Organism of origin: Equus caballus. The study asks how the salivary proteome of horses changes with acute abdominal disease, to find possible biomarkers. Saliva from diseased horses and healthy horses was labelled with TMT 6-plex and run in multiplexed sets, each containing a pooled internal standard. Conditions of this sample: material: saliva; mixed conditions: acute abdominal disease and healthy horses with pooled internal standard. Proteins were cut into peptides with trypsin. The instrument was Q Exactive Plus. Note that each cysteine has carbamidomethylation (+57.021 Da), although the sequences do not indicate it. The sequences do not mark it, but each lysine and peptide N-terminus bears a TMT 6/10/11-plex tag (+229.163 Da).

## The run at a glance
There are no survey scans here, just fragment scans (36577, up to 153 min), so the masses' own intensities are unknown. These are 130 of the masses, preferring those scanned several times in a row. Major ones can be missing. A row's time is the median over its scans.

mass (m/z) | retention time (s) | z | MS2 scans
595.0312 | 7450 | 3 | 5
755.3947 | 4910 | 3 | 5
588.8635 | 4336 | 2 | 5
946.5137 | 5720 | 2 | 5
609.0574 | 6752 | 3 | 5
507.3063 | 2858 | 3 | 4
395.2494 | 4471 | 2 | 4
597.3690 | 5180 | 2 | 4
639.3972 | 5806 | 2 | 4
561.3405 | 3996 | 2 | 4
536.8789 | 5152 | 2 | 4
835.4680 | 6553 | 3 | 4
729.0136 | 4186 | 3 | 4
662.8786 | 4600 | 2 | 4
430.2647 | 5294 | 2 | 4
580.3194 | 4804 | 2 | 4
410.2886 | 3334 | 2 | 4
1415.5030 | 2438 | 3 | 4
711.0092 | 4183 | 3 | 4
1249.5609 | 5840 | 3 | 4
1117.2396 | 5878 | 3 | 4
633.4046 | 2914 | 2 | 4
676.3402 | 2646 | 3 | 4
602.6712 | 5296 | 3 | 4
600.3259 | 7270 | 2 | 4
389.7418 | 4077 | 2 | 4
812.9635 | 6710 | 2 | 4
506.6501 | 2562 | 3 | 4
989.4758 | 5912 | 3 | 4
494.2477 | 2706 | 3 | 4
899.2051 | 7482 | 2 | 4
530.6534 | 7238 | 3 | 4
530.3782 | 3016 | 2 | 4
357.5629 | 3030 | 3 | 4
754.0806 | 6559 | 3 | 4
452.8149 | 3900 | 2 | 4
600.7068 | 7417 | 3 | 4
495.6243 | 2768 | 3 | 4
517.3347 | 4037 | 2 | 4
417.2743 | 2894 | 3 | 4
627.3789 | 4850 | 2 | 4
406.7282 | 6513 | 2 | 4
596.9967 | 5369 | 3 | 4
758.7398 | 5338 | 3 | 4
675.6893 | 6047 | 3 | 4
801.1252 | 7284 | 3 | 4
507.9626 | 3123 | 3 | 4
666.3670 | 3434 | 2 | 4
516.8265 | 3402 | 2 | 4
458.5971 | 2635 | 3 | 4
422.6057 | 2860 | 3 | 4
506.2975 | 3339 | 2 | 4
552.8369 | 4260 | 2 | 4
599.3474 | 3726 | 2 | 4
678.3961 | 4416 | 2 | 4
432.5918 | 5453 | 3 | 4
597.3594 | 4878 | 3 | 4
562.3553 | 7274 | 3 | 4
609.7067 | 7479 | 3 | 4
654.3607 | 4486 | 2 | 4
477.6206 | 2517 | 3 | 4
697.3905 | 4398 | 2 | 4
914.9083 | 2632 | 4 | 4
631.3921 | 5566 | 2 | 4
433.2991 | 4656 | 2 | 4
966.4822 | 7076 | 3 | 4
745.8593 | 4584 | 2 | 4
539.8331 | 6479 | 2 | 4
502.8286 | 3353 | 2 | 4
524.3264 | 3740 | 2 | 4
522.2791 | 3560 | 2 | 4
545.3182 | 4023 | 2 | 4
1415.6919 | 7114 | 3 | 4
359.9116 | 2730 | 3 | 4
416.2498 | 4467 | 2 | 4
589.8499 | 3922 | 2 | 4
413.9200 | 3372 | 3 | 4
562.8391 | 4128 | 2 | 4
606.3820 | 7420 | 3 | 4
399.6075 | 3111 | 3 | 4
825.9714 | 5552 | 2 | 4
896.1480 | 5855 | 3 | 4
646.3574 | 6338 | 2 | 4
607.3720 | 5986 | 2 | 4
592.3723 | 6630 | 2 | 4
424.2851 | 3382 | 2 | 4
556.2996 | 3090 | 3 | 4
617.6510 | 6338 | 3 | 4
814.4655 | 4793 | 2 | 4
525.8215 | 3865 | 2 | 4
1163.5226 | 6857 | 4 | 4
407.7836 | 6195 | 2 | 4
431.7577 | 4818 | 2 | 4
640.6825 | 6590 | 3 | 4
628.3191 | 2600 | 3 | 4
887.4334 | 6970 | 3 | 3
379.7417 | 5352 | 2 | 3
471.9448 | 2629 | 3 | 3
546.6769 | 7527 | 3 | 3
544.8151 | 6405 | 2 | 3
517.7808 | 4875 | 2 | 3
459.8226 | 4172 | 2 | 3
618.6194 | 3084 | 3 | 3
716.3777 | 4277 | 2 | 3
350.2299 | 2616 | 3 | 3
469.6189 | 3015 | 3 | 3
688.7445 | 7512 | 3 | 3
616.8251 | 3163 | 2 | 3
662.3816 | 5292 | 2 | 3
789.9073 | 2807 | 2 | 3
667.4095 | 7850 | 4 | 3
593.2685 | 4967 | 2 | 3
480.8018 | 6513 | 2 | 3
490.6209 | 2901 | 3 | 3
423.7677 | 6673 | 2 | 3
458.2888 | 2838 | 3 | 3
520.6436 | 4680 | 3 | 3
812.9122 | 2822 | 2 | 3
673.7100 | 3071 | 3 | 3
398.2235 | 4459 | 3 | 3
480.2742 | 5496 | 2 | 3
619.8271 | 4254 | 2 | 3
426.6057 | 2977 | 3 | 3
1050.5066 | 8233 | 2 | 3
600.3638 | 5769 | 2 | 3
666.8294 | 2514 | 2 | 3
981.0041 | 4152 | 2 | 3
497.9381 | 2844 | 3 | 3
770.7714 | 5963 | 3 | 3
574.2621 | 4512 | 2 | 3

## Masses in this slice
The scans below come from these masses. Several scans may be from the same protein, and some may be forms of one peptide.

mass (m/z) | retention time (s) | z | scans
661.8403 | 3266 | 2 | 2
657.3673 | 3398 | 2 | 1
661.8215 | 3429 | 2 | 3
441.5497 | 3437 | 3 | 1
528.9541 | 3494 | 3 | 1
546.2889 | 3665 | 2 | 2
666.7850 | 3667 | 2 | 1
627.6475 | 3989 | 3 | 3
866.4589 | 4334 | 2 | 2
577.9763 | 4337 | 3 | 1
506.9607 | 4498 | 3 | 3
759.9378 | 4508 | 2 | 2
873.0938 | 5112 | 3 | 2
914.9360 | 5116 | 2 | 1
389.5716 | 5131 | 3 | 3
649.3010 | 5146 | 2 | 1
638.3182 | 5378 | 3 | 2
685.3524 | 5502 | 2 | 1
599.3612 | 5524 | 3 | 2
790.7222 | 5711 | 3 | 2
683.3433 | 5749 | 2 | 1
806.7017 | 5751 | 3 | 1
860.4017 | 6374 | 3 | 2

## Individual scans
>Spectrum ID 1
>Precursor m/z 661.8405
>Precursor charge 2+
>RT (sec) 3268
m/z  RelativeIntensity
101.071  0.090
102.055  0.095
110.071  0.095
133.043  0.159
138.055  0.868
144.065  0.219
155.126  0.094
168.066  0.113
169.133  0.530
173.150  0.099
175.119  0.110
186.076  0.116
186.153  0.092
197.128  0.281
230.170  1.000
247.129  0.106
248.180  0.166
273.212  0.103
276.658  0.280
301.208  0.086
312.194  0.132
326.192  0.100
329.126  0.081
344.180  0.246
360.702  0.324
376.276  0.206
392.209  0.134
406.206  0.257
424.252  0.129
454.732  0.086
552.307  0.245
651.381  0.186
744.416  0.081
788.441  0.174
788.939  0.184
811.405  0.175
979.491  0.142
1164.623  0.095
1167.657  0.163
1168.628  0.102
Call: GHQVCPAPVE
How sure: very strong, 99%
From: VWFD domain-containing protein (A0A3Q2HF40)
Peak labels: [(247.13, "y2"), (344.18, "y3"), (424.25, "b2"), (552.31, "b3"), (651.38, "b4"), (811.41, "b5"), (406.21, "b5²⁺"), (454.73, "b6²⁺"), (979.49, "b7"), (329.13, "internal-CPA"), (101.07, "immonium Q"), (102.06, "immonium E"), (110.07, "immonium H"), (133.04, "immonium C(cam)"), (230.17, "whole tag")]

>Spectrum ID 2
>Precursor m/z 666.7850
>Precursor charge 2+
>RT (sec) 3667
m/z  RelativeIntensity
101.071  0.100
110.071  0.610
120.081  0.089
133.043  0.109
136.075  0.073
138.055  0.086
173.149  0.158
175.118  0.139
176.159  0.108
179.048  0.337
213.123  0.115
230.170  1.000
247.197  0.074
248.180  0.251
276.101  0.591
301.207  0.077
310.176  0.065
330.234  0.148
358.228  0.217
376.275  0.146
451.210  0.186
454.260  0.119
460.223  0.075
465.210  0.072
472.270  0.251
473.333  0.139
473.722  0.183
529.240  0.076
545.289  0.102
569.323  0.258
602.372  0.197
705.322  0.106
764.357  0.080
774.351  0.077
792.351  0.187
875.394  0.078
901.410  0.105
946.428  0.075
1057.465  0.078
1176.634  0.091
Call: WECSHQPC
How sure: very strong, 99%
From: VWFD domain-containing protein (A0A3Q2HF40)
Peak labels: [(179.05, "y1"), (276.10, "y2"), (545.29, "b2"), (705.32, "b3"), (792.35, "b4"), (465.21, "b5²⁺"), (1057.47, "b6"), (529.24, "b6²⁺"), (774.35, "b4-H2O"), (764.36, "a4"), (101.07, "immonium Q"), (110.07, "immonium H"), (133.04, "immonium C(cam)"), (230.17, "whole tag")]

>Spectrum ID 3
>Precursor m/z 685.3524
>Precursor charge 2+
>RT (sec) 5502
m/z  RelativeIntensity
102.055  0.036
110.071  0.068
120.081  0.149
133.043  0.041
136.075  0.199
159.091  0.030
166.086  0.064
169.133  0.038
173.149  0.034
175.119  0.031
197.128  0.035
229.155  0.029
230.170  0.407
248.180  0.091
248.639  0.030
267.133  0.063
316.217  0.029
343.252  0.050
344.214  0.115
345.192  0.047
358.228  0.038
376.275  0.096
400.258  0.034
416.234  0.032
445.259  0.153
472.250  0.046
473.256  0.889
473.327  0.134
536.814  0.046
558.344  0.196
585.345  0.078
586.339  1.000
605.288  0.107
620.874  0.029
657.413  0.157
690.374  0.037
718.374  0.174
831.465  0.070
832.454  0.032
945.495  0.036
Call: QCSIINSATF
How sure: strong, 90%
From: VWFD domain-containing protein (A0A3Q2HF40)
Peak labels: [(166.09, "y1"), (267.13, "y2"), (358.23, "b1"), (605.29, "b3"), (718.37, "b4"), (831.47, "b5"), (945.50, "b6"), (690.37, "a4"), (120.08, "immonium F"), (133.04, "immonium C(cam)"), (230.17, "whole tag")]

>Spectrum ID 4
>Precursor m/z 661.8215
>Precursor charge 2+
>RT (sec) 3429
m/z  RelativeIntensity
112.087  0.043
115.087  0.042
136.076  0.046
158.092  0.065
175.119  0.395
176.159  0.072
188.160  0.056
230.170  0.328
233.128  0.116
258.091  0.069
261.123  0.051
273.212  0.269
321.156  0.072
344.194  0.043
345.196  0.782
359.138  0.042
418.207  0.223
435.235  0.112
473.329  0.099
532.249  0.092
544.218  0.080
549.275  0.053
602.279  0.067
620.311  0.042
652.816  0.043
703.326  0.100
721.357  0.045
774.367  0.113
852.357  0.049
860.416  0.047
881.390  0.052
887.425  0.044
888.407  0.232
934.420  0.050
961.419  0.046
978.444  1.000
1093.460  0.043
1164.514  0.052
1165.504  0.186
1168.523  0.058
Call: DPCTANPYR
How sure: very strong, 99%
From: VWFD domain-containing protein (A0A3Q2HF40)
Peak labels: [(175.12, "y1"), (435.24, "y3"), (549.28, "y4"), (620.31, "y5"), (721.36, "y6"), (881.39, "y7"), (978.44, "y8"), (345.20, "b1"), (602.28, "b3"), (703.33, "b4"), (774.37, "b5"), (888.41, "b6"), (158.09, "y1-NH3"), (321.16, "y2-NH3"), (418.21, "y3-NH3"), (532.25, "y4-NH3"), (961.42, "y8-NH3"), (860.42, "a6"), (652.82, "p-H2O²⁺"), (233.13, "internal-PY-CO"), (258.09, "internal-PC"), (261.12, "internal-PY"), (359.14, "internal-PCT"), (544.22, "internal-PCTAN"), (112.09, "immonium R-NH3"), (136.08, "immonium Y"), (230.17, "whole tag")]

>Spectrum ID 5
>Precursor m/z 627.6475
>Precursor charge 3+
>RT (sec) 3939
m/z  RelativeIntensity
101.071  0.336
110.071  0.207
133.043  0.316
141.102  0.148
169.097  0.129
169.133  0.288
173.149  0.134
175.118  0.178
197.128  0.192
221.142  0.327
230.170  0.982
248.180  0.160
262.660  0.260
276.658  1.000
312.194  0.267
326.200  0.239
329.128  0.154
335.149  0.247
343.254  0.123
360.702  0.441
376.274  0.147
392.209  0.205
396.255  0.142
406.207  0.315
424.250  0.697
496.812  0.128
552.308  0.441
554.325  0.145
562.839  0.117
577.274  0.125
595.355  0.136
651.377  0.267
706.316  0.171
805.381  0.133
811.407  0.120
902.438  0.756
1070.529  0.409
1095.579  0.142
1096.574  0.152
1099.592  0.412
Relative to scan 1, this peptide measures about 558.25 Da heavier. The peaks in common include scan 1's b2, b3, b4, b5 and b5²⁺. Shifted by that mass: that scan's y2 to 805.38 (y6 here), y3 to 902.44 (y7 here).
Call: GHQVCPAPVEIECR
How sure: very strong, 99%
From: VWFD domain-containing protein (A0A3Q2HF40)
Peak labels: [(175.12, "y1"), (335.15, "y2"), (577.27, "y4"), (706.32, "y5"), (805.38, "y6"), (902.44, "y7"), (1070.53, "y9"), (424.25, "b2"), (552.31, "b3"), (276.66, "b3²⁺"), (651.38, "b4"), (811.41, "b5"), (406.21, "b5²⁺"), (396.26, "a2"), (141.10, "internal-PA-CO"), (169.10, "internal-PA"), (169.13, "internal-PV-CO"), (197.13, "internal-PV"), (329.13, "internal-CPA"), (101.07, "immonium Q"), (110.07, "immonium H"), (133.04, "immonium C(cam)"), (230.17, "whole tag")]

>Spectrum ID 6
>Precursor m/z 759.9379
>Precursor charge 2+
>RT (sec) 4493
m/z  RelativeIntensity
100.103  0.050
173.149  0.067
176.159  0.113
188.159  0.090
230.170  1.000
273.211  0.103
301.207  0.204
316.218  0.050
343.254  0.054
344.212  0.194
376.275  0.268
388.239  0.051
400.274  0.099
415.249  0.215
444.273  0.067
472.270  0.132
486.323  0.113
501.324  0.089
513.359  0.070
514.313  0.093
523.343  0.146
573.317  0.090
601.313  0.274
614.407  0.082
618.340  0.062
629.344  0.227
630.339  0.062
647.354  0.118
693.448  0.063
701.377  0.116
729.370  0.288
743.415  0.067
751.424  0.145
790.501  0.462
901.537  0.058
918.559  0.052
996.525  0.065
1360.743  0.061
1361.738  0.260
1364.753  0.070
Call: NQEQPGLFK
How sure: very strong, 99%
From: VWFD domain-containing protein (A0A3Q2HF40)
Peak labels: [(376.28, "y1"), (523.34, "y2"), (693.45, "y4"), (790.50, "y5"), (918.56, "y6"), (344.21, "b1"), (472.27, "b2"), (601.31, "b3"), (729.37, "b4"), (996.53, "b7"), (901.54, "y6-NH3"), (316.22, "a1"), (444.27, "a2"), (573.32, "a3"), (701.38, "a4"), (751.42, "p-NH3²⁺"), (230.17, "whole tag")]

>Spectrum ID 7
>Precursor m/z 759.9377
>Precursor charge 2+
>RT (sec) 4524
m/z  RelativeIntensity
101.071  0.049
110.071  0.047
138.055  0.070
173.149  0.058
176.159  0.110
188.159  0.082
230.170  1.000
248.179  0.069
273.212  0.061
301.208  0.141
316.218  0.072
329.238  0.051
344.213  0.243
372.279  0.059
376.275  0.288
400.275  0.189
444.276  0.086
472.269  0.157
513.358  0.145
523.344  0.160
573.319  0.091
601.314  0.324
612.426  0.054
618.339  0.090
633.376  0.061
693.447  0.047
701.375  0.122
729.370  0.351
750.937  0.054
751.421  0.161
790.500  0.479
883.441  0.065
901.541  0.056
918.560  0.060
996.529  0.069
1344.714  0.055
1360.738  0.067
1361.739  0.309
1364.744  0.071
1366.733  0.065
Same precursor as scan 6. Shared peaks include that scan's b3, b4, b7, y1, y2, y4, y5 and y6.
Call: NQEQPGLFK
How sure: very strong, 99%
From: VWFD domain-containing protein (A0A3Q2HF40)
Peak labels: [(376.28, "y1"), (523.34, "y2"), (693.45, "y4"), (790.50, "y5"), (918.56, "y6"), (344.21, "b1"), (472.27, "b2"), (601.31, "b3"), (729.37, "b4"), (883.44, "b6"), (996.53, "b7"), (316.22, "a1"), (444.28, "a2"), (573.32, "a3"), (701.38, "a4"), (750.94, "p-H2O²⁺"), (751.42, "p-NH3²⁺"), (101.07, "immonium Q"), (230.17, "whole tag")]

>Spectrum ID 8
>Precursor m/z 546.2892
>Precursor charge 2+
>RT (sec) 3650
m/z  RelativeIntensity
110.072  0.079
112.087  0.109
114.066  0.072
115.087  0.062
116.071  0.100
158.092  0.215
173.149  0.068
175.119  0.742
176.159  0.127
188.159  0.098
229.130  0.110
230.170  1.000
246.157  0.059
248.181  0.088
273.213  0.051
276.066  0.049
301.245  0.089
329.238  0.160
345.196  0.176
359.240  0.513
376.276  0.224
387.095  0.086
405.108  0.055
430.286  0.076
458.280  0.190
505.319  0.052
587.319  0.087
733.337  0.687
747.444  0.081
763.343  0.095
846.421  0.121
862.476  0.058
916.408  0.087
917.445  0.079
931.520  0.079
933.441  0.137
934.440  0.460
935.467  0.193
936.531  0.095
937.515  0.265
Call: VECDLAR
How sure: very strong, 98%
From: VWFD domain-containing protein (A0A3Q2HF40)
Peak labels: [(175.12, "y1"), (246.16, "y2"), (359.24, "y3"), (763.34, "y6"), (329.24, "b1"), (458.28, "b2"), (733.34, "b4"), (846.42, "b5"), (158.09, "y1-NH3"), (229.13, "y2-NH3"), (301.25, "a1"), (430.29, "a2"), (276.07, "internal-CD"), (387.10, "internal-ECD-H2O"), (405.11, "internal-ECD"), (112.09, "immonium R-NH3"), (230.17, "whole tag")]

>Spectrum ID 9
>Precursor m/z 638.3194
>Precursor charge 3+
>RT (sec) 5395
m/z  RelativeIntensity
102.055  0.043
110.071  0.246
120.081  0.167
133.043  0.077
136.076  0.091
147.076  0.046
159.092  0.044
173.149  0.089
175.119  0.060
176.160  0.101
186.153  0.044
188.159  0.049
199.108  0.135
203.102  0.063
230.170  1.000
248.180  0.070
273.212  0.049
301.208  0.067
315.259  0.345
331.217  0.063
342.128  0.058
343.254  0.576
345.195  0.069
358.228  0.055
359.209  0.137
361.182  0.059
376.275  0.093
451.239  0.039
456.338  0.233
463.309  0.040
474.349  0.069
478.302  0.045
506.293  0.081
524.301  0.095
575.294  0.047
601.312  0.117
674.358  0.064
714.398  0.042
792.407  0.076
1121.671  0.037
Call: VAYGDGHFITFDGER
How sure: very weak, 35%
Next best: something else (moderate, 65%)
From: VWFD domain-containing protein (A0A3Q2HF40), if the peptide is right
Peak labels: [(175.12, "y1"), (361.18, "y3"), (792.41, "b6"), (102.06, "immonium E"), (110.07, "immonium H"), (120.08, "immonium F"), (136.08, "immonium Y"), (230.17, "whole tag")]

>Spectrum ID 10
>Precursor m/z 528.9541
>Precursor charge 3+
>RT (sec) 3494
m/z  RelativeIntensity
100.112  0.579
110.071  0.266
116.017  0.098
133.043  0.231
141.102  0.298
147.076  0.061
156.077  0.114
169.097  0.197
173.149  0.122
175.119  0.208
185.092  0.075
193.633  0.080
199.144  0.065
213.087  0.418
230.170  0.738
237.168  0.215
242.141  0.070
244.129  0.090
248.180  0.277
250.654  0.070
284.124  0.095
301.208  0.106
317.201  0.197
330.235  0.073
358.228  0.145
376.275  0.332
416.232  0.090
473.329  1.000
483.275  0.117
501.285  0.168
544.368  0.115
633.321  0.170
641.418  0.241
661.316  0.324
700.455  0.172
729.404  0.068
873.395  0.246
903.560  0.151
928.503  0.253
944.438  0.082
Call: SPSCPDAPAPK
How sure: very strong, 99%
From: VWFD domain-containing protein (A0A3Q2HF40)
Peak labels: [(376.28, "y1"), (473.33, "y2"), (237.17, "y2²⁺"), (544.37, "y3"), (641.42, "y4"), (317.20, "b1"), (501.29, "b3"), (661.32, "b4"), (873.40, "b6"), (944.44, "b7"), (483.28, "b3-H2O"), (633.32, "a4"), (284.12, "internal-PDA"), (133.04, "immonium C(cam)"), (230.17, "whole tag")]

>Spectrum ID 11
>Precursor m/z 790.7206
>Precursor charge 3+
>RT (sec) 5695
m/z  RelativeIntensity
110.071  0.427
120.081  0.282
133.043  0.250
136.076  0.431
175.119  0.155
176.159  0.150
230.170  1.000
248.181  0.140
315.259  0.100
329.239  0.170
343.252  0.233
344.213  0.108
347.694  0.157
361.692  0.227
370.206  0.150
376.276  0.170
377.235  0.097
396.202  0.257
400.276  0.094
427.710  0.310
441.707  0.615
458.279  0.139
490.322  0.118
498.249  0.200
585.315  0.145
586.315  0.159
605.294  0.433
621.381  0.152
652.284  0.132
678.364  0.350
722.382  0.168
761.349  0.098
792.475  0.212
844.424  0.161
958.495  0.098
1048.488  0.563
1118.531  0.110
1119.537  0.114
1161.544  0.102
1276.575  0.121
Call: NPSGHCLVDLPGLEGCYPR
How sure: very strong, 99%
From: VWFD domain-containing protein (A0A3Q2HF40)
Peak labels: [(175.12, "y1"), (652.28, "y5"), (1048.49, "y9"), (1276.58, "y11"), (344.21, "b1"), (585.32, "b4"), (722.38, "b5"), (361.69, "b5²⁺"), (441.71, "b6²⁺"), (498.25, "b7²⁺"), (605.29, "b9²⁺"), (110.07, "immonium H"), (133.04, "immonium C(cam)"), (136.08, "immonium Y"), (230.17, "whole tag")]

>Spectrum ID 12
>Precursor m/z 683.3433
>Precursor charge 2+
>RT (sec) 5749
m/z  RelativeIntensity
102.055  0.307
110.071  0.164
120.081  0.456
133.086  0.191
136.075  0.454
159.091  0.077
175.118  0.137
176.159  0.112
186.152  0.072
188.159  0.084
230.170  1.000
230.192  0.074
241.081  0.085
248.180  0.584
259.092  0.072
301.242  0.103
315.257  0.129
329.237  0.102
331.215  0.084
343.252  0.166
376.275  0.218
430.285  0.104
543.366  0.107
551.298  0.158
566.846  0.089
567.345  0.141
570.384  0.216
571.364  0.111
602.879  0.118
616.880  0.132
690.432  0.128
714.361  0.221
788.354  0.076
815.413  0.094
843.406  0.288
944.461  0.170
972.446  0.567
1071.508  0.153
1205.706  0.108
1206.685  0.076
Call: TYGYEEVIY
How sure: very strong, 99%
From: VWFD domain-containing protein (A0A3Q2HF40)
Peak labels: [(331.22, "b1"), (551.30, "b3"), (714.36, "b4"), (843.41, "b5"), (972.45, "b6"), (1071.51, "b7"), (102.06, "immonium E"), (136.08, "immonium Y"), (230.17, "whole tag")]

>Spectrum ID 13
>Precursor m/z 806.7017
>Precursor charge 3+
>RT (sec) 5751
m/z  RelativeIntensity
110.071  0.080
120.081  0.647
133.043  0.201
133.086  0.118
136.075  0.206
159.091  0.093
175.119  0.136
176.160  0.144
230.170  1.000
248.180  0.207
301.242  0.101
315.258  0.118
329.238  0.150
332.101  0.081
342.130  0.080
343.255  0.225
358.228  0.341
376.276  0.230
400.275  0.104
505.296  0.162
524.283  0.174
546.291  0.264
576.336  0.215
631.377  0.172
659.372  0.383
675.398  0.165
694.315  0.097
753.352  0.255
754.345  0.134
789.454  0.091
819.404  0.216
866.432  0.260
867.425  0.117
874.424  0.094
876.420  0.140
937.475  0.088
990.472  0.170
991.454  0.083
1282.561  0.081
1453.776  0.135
Call: VCGLCGNFDDNAINDFTTR
How sure: very strong, 99%
From: VWFD domain-containing protein (A0A3Q2HF40)
Peak labels: [(175.12, "y1"), (524.28, "y4"), (753.35, "y6"), (866.43, "y7"), (937.48, "y8"), (329.24, "b1"), (546.29, "b3"), (659.37, "b4"), (819.40, "b5"), (876.42, "b6"), (990.47, "b7"), (301.24, "a1"), (631.38, "a4"), (332.10, "internal-CGN"), (120.08, "immonium F"), (133.04, "immonium C(cam)"), (230.17, "whole tag")]

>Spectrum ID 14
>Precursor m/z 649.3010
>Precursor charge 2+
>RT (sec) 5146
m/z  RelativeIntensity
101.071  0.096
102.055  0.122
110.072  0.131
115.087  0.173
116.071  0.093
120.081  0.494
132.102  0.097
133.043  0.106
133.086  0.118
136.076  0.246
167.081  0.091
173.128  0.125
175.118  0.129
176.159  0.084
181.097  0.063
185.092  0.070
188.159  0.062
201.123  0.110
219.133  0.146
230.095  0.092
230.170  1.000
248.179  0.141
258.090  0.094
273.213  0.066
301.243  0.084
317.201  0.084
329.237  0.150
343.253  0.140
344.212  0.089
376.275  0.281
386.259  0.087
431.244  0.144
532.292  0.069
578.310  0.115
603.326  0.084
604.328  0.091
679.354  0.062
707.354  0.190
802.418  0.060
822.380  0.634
Call: NSFEDPCSL
How sure: very strong, 99%
From: VWFD domain-containing protein (A0A3Q2HF40)
Peak labels: [(132.10, "y1"), (219.13, "y2"), (344.21, "b1"), (431.24, "b2"), (578.31, "b3"), (707.35, "b4"), (822.38, "b5"), (201.12, "y2-H2O"), (679.35, "a4"), (102.06, "immonium E"), (120.08, "immonium F"), (133.04, "immonium C(cam)"), (230.17, "whole tag")]

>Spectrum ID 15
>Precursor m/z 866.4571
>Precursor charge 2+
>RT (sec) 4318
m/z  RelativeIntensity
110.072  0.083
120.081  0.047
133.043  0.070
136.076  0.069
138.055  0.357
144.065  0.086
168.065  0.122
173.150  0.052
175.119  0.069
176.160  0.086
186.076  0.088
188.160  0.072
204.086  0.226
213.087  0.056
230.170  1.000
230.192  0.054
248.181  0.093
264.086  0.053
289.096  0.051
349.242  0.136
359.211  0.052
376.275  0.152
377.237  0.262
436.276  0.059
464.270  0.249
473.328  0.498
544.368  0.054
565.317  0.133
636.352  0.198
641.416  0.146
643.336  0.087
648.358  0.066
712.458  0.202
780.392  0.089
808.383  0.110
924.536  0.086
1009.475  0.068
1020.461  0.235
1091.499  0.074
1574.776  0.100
Compared with scan 10, this peptide measures about 147.06 Da heavier. Recurring here: scan 10's y1, y2, y3 and y4. Shifted by that mass: scan 10's b1 to 464.27 (b2 here), b3 to 648.36 (b4 here), b4 to 808.38 (b5 here), b6 to 1020.46 (b7 here), b7 to 1091.50 (b8 here).
Call: FSPSCPDAPAPK
How sure: very strong, 99%
From: VWFD domain-containing protein (A0A3Q2HF40)
Peak labels: [(376.28, "y1"), (473.33, "y2"), (544.37, "y3"), (641.42, "y4"), (712.46, "y5"), (924.54, "y7"), (377.24, "b1"), (464.27, "b2"), (648.36, "b4"), (808.38, "b5"), (1020.46, "b7"), (1091.50, "b8"), (349.24, "a1"), (436.28, "a2"), (780.39, "a5"), (213.09, "internal-PD"), (120.08, "immonium F"), (133.04, "immonium C(cam)"), (230.17, "whole tag")]

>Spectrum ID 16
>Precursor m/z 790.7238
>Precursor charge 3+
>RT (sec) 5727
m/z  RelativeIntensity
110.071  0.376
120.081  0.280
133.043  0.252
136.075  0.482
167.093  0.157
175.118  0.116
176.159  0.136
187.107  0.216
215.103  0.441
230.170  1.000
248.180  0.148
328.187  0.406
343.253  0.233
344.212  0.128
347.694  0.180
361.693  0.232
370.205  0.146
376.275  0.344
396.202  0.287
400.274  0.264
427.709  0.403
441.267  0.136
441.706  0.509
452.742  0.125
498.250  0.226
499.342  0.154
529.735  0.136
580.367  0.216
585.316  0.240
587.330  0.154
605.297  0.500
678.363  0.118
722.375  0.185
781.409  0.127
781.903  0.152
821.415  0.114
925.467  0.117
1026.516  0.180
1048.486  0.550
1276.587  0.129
The same precursor as scan 11. The peaks in common include that scan's b5, b5²⁺, b6²⁺, b7²⁺, b9²⁺, y1, y9 and y11.
Call: NPSGHCLVDLPGLEGCYPR
How sure: very strong, 99%
From: VWFD domain-containing protein (A0A3Q2HF40)
Peak labels: [(175.12, "y1"), (1048.49, "y9"), (1276.59, "y11"), (344.21, "b1"), (441.27, "b2"), (585.32, "b4"), (722.38, "b5"), (361.69, "b5²⁺"), (441.71, "b6²⁺"), (498.25, "b7²⁺"), (605.30, "b9²⁺"), (328.19, "internal-LVD"), (110.07, "immonium H"), (133.04, "immonium C(cam)"), (136.08, "immonium Y"), (230.17, "whole tag")]

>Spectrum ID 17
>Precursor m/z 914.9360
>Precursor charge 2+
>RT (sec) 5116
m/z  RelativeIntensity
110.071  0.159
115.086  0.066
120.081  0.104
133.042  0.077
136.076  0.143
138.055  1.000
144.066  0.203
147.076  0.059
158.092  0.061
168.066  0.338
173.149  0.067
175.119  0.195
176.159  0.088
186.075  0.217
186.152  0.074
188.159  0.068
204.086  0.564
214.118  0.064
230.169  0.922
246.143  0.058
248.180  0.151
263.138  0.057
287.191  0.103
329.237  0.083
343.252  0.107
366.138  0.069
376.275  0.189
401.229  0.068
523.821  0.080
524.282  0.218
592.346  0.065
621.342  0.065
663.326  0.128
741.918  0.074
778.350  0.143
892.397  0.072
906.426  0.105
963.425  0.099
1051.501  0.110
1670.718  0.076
Compared with scan 13, the neutral mass is about 589.23 Da lighter. The peaks in common include scan 13's y1 and y4. Moved by the same mass: scan 13's b6 to 287.19 (b1 here).
Call: GNFDDNAINDFTTR
How sure: very strong, 99%
From: VWFD domain-containing protein (A0A3Q2HF40)
Peak labels: [(175.12, "y1"), (524.28, "y4"), (1051.50, "y9"), (287.19, "b1"), (401.23, "b2"), (663.33, "b4"), (778.35, "b5"), (892.40, "b6"), (963.43, "b7"), (158.09, "y1-NH3"), (906.43, "p-NH3²⁺"), (120.08, "immonium F"), (230.17, "whole tag")]

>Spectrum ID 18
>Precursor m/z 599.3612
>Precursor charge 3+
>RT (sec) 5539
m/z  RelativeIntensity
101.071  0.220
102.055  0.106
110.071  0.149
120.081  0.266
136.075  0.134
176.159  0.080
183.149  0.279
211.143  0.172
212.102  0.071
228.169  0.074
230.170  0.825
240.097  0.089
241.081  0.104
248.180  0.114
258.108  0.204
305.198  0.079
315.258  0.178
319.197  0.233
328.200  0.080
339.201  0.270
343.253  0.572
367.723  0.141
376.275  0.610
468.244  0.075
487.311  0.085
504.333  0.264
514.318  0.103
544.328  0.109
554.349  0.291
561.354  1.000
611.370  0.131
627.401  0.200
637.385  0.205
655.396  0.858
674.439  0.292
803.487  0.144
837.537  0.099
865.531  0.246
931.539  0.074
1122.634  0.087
Call: LPNTPLQELGQK
How sure: very strong, 99%
From: VWFD domain-containing protein (A0A3Q2HF40)
Peak labels: [(376.28, "y1"), (504.33, "y2"), (561.35, "y3"), (674.44, "y4"), (803.49, "y5"), (931.54, "y6"), (343.25, "b1"), (554.35, "b3"), (655.40, "b4"), (865.53, "b6"), (1122.63, "b8"), (487.31, "y2-NH3"), (544.33, "y3-NH3"), (637.39, "b4-H2O"), (315.26, "a1"), (627.40, "a4"), (837.54, "a6"), (183.15, "internal-PL-CO"), (211.14, "internal-PL"), (212.10, "internal-PN"), (240.10, "internal-QE-H2O"), (258.11, "internal-QE"), (339.20, "internal-PLQ"), (468.24, "internal-PLQE"), (101.07, "immonium Q"), (102.06, "immonium E"), (230.17, "whole tag")]

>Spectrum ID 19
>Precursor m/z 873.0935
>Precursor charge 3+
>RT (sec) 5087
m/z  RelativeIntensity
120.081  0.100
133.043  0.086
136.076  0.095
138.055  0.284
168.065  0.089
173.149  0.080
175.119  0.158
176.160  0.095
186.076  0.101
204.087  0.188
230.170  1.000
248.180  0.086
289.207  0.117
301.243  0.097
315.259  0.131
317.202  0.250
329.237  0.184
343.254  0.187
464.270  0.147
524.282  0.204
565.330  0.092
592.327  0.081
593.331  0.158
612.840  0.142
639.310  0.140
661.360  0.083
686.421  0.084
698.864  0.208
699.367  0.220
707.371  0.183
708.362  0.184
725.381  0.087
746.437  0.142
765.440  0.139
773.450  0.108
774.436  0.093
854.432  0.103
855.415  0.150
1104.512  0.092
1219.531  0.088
Call: GLTCLNSEQSPPLCHNYELR
How sure: weak, 60%
Next best: something else (weak, 40%)
From: VWFD domain-containing protein (A0A3Q2HF40), if the peptide is right
Peak labels: [(175.12, "y1"), (1104.51, "y8"), (661.36, "b4"), (774.44, "b5"), (133.04, "immonium C(cam)"), (136.08, "immonium Y"), (230.17, "whole tag")]

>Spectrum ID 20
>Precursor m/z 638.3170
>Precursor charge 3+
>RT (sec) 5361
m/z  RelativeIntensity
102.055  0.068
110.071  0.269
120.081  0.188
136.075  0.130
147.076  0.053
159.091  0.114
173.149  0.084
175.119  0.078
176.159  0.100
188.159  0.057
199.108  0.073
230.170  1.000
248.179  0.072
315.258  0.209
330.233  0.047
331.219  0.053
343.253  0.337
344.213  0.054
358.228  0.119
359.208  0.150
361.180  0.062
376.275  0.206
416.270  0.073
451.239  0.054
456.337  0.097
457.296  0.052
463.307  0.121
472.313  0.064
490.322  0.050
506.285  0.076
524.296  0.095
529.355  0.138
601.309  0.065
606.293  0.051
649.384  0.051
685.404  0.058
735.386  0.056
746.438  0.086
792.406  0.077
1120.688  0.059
Call: VAYGDGHFITFDGER
How sure: weak, 50%
Next best: something else (weak, 50%)
From: VWFD domain-containing protein (A0A3Q2HF40), if the peptide is right
Peak labels: [(175.12, "y1"), (361.18, "y3"), (735.39, "b5"), (792.41, "b6"), (102.06, "immonium E"), (110.07, "immonium H"), (120.08, "immonium F"), (136.08, "immonium Y"), (230.17, "whole tag")]

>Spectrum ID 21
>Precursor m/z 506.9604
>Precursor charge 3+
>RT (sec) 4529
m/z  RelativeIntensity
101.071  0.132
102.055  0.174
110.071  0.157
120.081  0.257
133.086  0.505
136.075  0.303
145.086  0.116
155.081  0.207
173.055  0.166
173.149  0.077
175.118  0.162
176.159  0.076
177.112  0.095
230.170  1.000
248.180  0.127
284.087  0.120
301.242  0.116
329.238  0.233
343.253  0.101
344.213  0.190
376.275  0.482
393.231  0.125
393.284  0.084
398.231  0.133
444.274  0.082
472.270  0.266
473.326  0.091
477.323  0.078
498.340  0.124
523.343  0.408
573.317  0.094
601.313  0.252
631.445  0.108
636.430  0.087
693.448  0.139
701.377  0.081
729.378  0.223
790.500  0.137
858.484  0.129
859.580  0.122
The same neutral mass as scan 7, in a different charge state and at about the same time. The peaks in common include scan 7's b1, b2, b3, b4, y1, y2, y4 and y5.
Call: NQEQPGLFK
How sure: very strong, 99%
From: VWFD domain-containing protein (A0A3Q2HF40)
Peak labels: [(376.28, "y1"), (523.34, "y2"), (636.43, "y3"), (693.45, "y4"), (790.50, "y5"), (344.21, "b1"), (472.27, "b2"), (601.31, "b3"), (729.38, "b4"), (444.27, "a2"), (573.32, "a3"), (701.38, "a4"), (101.07, "immonium Q"), (102.06, "immonium E"), (120.08, "immonium F"), (230.17, "whole tag")]

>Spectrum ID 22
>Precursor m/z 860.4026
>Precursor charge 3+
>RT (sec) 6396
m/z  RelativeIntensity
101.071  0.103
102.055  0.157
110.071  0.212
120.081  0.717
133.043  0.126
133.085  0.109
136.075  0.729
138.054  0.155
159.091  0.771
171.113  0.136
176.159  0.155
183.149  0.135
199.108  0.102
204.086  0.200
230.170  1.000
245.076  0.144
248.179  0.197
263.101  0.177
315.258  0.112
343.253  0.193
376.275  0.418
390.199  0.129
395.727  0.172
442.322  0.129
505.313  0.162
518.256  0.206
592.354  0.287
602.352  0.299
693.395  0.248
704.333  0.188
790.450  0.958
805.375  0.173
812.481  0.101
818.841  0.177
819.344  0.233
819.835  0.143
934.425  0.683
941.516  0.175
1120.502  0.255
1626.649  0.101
Call: CQWTEWFDEDYPTSEK
How sure: very strong, 99%
From: VWFD domain-containing protein (A0A3Q2HF40)
Peak labels: [(376.28, "y1"), (505.31, "y2"), (592.35, "y3"), (693.40, "y4"), (790.45, "y5"), (395.73, "y5²⁺"), (390.20, "b1"), (518.26, "b2"), (704.33, "b3"), (805.38, "b4"), (934.43, "b5"), (1120.50, "b6"), (1626.65, "b10"), (171.11, "internal-PT-CO"), (199.11, "internal-PT"), (245.08, "internal-DE"), (263.10, "internal-FD"), (101.07, "immonium Q"), (102.06, "immonium E"), (120.08, "immonium F"), (133.04, "immonium C(cam)"), (136.08, "immonium Y"), (159.09, "immonium W"), (230.17, "whole tag")]

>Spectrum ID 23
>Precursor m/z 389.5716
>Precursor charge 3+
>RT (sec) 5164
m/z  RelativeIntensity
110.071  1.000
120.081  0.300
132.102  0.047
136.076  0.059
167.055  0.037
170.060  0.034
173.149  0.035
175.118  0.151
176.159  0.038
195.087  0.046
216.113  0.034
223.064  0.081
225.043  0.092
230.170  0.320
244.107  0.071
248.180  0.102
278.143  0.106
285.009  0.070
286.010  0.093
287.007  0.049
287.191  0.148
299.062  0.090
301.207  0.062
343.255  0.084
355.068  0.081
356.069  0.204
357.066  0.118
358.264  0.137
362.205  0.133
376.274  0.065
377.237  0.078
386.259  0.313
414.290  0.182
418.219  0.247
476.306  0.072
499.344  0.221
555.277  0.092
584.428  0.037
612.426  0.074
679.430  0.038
Call: GVLLHGWR
How sure: very strong, 99%
From: VWFD domain-containing protein (A0A3Q2HF40)
Peak labels: [(175.12, "y1"), (418.22, "y3"), (555.28, "y4"), (278.14, "y4²⁺"), (287.19, "b1"), (386.26, "b2"), (499.34, "b3"), (612.43, "b4"), (358.26, "a2"), (584.43, "a4"), (195.09, "internal-HG"), (216.11, "internal-GW-CO"), (244.11, "internal-GW"), (110.07, "immonium H"), (230.17, "whole tag")]

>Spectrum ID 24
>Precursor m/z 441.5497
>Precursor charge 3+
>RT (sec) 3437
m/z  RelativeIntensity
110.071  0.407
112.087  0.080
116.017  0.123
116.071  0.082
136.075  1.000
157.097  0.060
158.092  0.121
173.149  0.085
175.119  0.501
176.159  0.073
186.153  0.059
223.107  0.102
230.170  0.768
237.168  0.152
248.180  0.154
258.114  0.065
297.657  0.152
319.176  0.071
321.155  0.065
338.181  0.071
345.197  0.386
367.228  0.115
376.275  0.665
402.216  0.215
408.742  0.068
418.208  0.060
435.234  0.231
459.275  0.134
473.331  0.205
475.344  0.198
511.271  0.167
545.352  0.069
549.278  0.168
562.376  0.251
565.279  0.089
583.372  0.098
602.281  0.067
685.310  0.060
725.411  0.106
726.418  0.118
Same neutral mass as scan 4, at another charge and at about the same time. Recurring here: that scan's b1, b3, y1, y3 and y4.
Call: DPCTANPYR
How sure: very strong, 99%
From: VWFD domain-containing protein (A0A3Q2HF40)
Peak labels: [(175.12, "y1"), (338.18, "y2"), (435.23, "y3"), (549.28, "y4"), (345.20, "b1"), (602.28, "b3"), (158.09, "y1-NH3"), (321.16, "y2-NH3"), (418.21, "y3-NH3"), (685.31, "b4-H2O"), (112.09, "immonium R-NH3"), (136.08, "immonium Y"), (230.17, "whole tag")]

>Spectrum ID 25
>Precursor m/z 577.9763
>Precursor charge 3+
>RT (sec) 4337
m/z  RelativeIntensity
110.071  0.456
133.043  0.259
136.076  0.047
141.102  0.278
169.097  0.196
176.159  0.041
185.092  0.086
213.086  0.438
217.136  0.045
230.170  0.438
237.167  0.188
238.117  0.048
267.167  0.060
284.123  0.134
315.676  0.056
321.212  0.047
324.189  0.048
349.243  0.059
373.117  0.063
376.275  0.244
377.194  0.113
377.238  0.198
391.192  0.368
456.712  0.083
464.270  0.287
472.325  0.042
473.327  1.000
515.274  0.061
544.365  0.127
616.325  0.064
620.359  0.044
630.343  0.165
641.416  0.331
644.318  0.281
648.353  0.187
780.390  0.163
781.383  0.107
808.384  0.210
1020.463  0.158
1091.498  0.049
The same neutral mass as scan 15, at another charge and at about the same time. The peaks in common include that scan's b4, b5, b7, b8, y1, y2, y3 and y4.
Call: FSPSCPDAPAPK
How sure: very strong, 99%
From: VWFD domain-containing protein (A0A3Q2HF40)
Peak labels: [(376.28, "y1"), (473.33, "y2"), (237.17, "y2²⁺"), (544.37, "y3"), (641.42, "y4"), (321.21, "y4²⁺"), (377.24, "b1"), (464.27, "b2"), (648.35, "b4"), (808.38, "b5"), (1020.46, "b7"), (1091.50, "b8"), (630.34, "b4-H2O"), (349.24, "a1"), (620.36, "a4"), (780.39, "a5"), (141.10, "internal-AP-CO"), (169.10, "internal-AP"), (185.09, "internal-SP"), (213.09, "internal-PD"), (284.12, "internal-PDA"), (373.12, "internal-CPD"), (133.04, "immonium C(cam)"), (230.17, "whole tag")]

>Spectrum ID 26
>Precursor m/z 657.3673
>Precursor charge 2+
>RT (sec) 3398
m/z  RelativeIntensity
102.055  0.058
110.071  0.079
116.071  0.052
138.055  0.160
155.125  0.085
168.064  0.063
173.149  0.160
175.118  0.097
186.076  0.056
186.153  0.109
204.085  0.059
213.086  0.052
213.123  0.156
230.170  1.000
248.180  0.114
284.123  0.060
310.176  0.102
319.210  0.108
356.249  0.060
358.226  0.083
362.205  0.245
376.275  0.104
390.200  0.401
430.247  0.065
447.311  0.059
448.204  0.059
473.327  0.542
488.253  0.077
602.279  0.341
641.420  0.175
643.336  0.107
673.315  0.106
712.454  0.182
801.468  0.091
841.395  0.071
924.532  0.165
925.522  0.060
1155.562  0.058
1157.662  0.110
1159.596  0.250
Relative to scan 10, this peptide measures about 271.12 Da lighter. Recurring here: that scan's y1, y2 and y4. Moved by the same mass: that scan's b4 to 390.20 (b1 here), b6 to 602.28 (b3 here), b7 to 673.32 (b4 here).
Call: CPDAPAPK
How sure: very strong, 98%
From: VWFD domain-containing protein (A0A3Q2HF40)
Peak labels: [(376.28, "y1"), (473.33, "y2"), (641.42, "y4"), (712.45, "y5"), (924.53, "y7"), (390.20, "b1"), (602.28, "b3"), (673.32, "b4"), (362.21, "a1"), (284.12, "internal-PDA"), (230.17, "whole tag")]

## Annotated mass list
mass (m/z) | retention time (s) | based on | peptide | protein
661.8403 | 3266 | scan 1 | GHQVCPAPVE | VWFD domain-containing protein (A0A3Q2HF40)
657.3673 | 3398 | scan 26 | CPDAPAPK | VWFD domain-containing protein (A0A3Q2HF40)
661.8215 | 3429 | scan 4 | DPCTANPYR | VWFD domain-containing protein (A0A3Q2HF40)
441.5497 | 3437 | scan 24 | DPCTANPYR | VWFD domain-containing protein (A0A3Q2HF40)
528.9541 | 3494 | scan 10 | SPSCPDAPAPK | VWFD domain-containing protein (A0A3Q2HF40)
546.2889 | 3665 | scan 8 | VECDLAR | VWFD domain-containing protein (A0A3Q2HF40)
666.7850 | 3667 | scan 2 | WECSHQPC | VWFD domain-containing protein (A0A3Q2HF40)
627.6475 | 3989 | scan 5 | GHQVCPAPVEIECR | VWFD domain-containing protein (A0A3Q2HF40)
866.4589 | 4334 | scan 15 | FSPSCPDAPAPK | VWFD domain-containing protein (A0A3Q2HF40)
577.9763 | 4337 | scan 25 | FSPSCPDAPAPK | VWFD domain-containing protein (A0A3Q2HF40)
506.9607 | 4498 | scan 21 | NQEQPGLFK | VWFD domain-containing protein (A0A3Q2HF40)
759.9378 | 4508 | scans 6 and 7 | NQEQPGLFK | VWFD domain-containing protein (A0A3Q2HF40)
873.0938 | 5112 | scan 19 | GLTCLNSEQSPPLCHNYELR (uncertain) | VWFD domain-containing protein (A0A3Q2HF40), if the peptide is right
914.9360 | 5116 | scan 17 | GNFDDNAINDFTTR | VWFD domain-containing protein (A0A3Q2HF40)
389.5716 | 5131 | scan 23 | GVLLHGWR | VWFD domain-containing protein (A0A3Q2HF40)
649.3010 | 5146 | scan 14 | NSFEDPCSL | VWFD domain-containing protein (A0A3Q2HF40)
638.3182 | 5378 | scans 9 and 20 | VAYGDGHFITFDGER (uncertain) | VWFD domain-containing protein (A0A3Q2HF40), if the peptide is right
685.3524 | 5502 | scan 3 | QCSIINSATF | VWFD domain-containing protein (A0A3Q2HF40)
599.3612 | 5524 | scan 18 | LPNTPLQELGQK | VWFD domain-containing protein (A0A3Q2HF40)
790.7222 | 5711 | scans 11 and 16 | NPSGHCLVDLPGLEGCYPR | VWFD domain-containing protein (A0A3Q2HF40)
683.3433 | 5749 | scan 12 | TYGYEEVIY | VWFD domain-containing protein (A0A3Q2HF40)
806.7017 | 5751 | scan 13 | VCGLCGNFDDNAINDFTTR | VWFD domain-containing protein (A0A3Q2HF40)
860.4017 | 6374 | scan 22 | CQWTEWFDEDYPTSEK | VWFD domain-containing protein (A0A3Q2HF40)

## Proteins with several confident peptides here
- Scans 1, 2, 3, 4, 5, 6, 7, 8, 10, 11, 12, 13, 14, 15, 16, 17, 18, 21, 22, 23, 24, 25 and 26: 18 peptides of VWFD domain-containing protein (A0A3Q2HF40). These scans cover residues 530-538, 605-612, 799-806, 917-935, 952-972, 979-988, 1076-1094, 1146-1154, 1240-1253, 1257-1275, 1381-1396 and 1432-1440 of its 1682 residues. Scans 9, 19 and 20 may belong here too.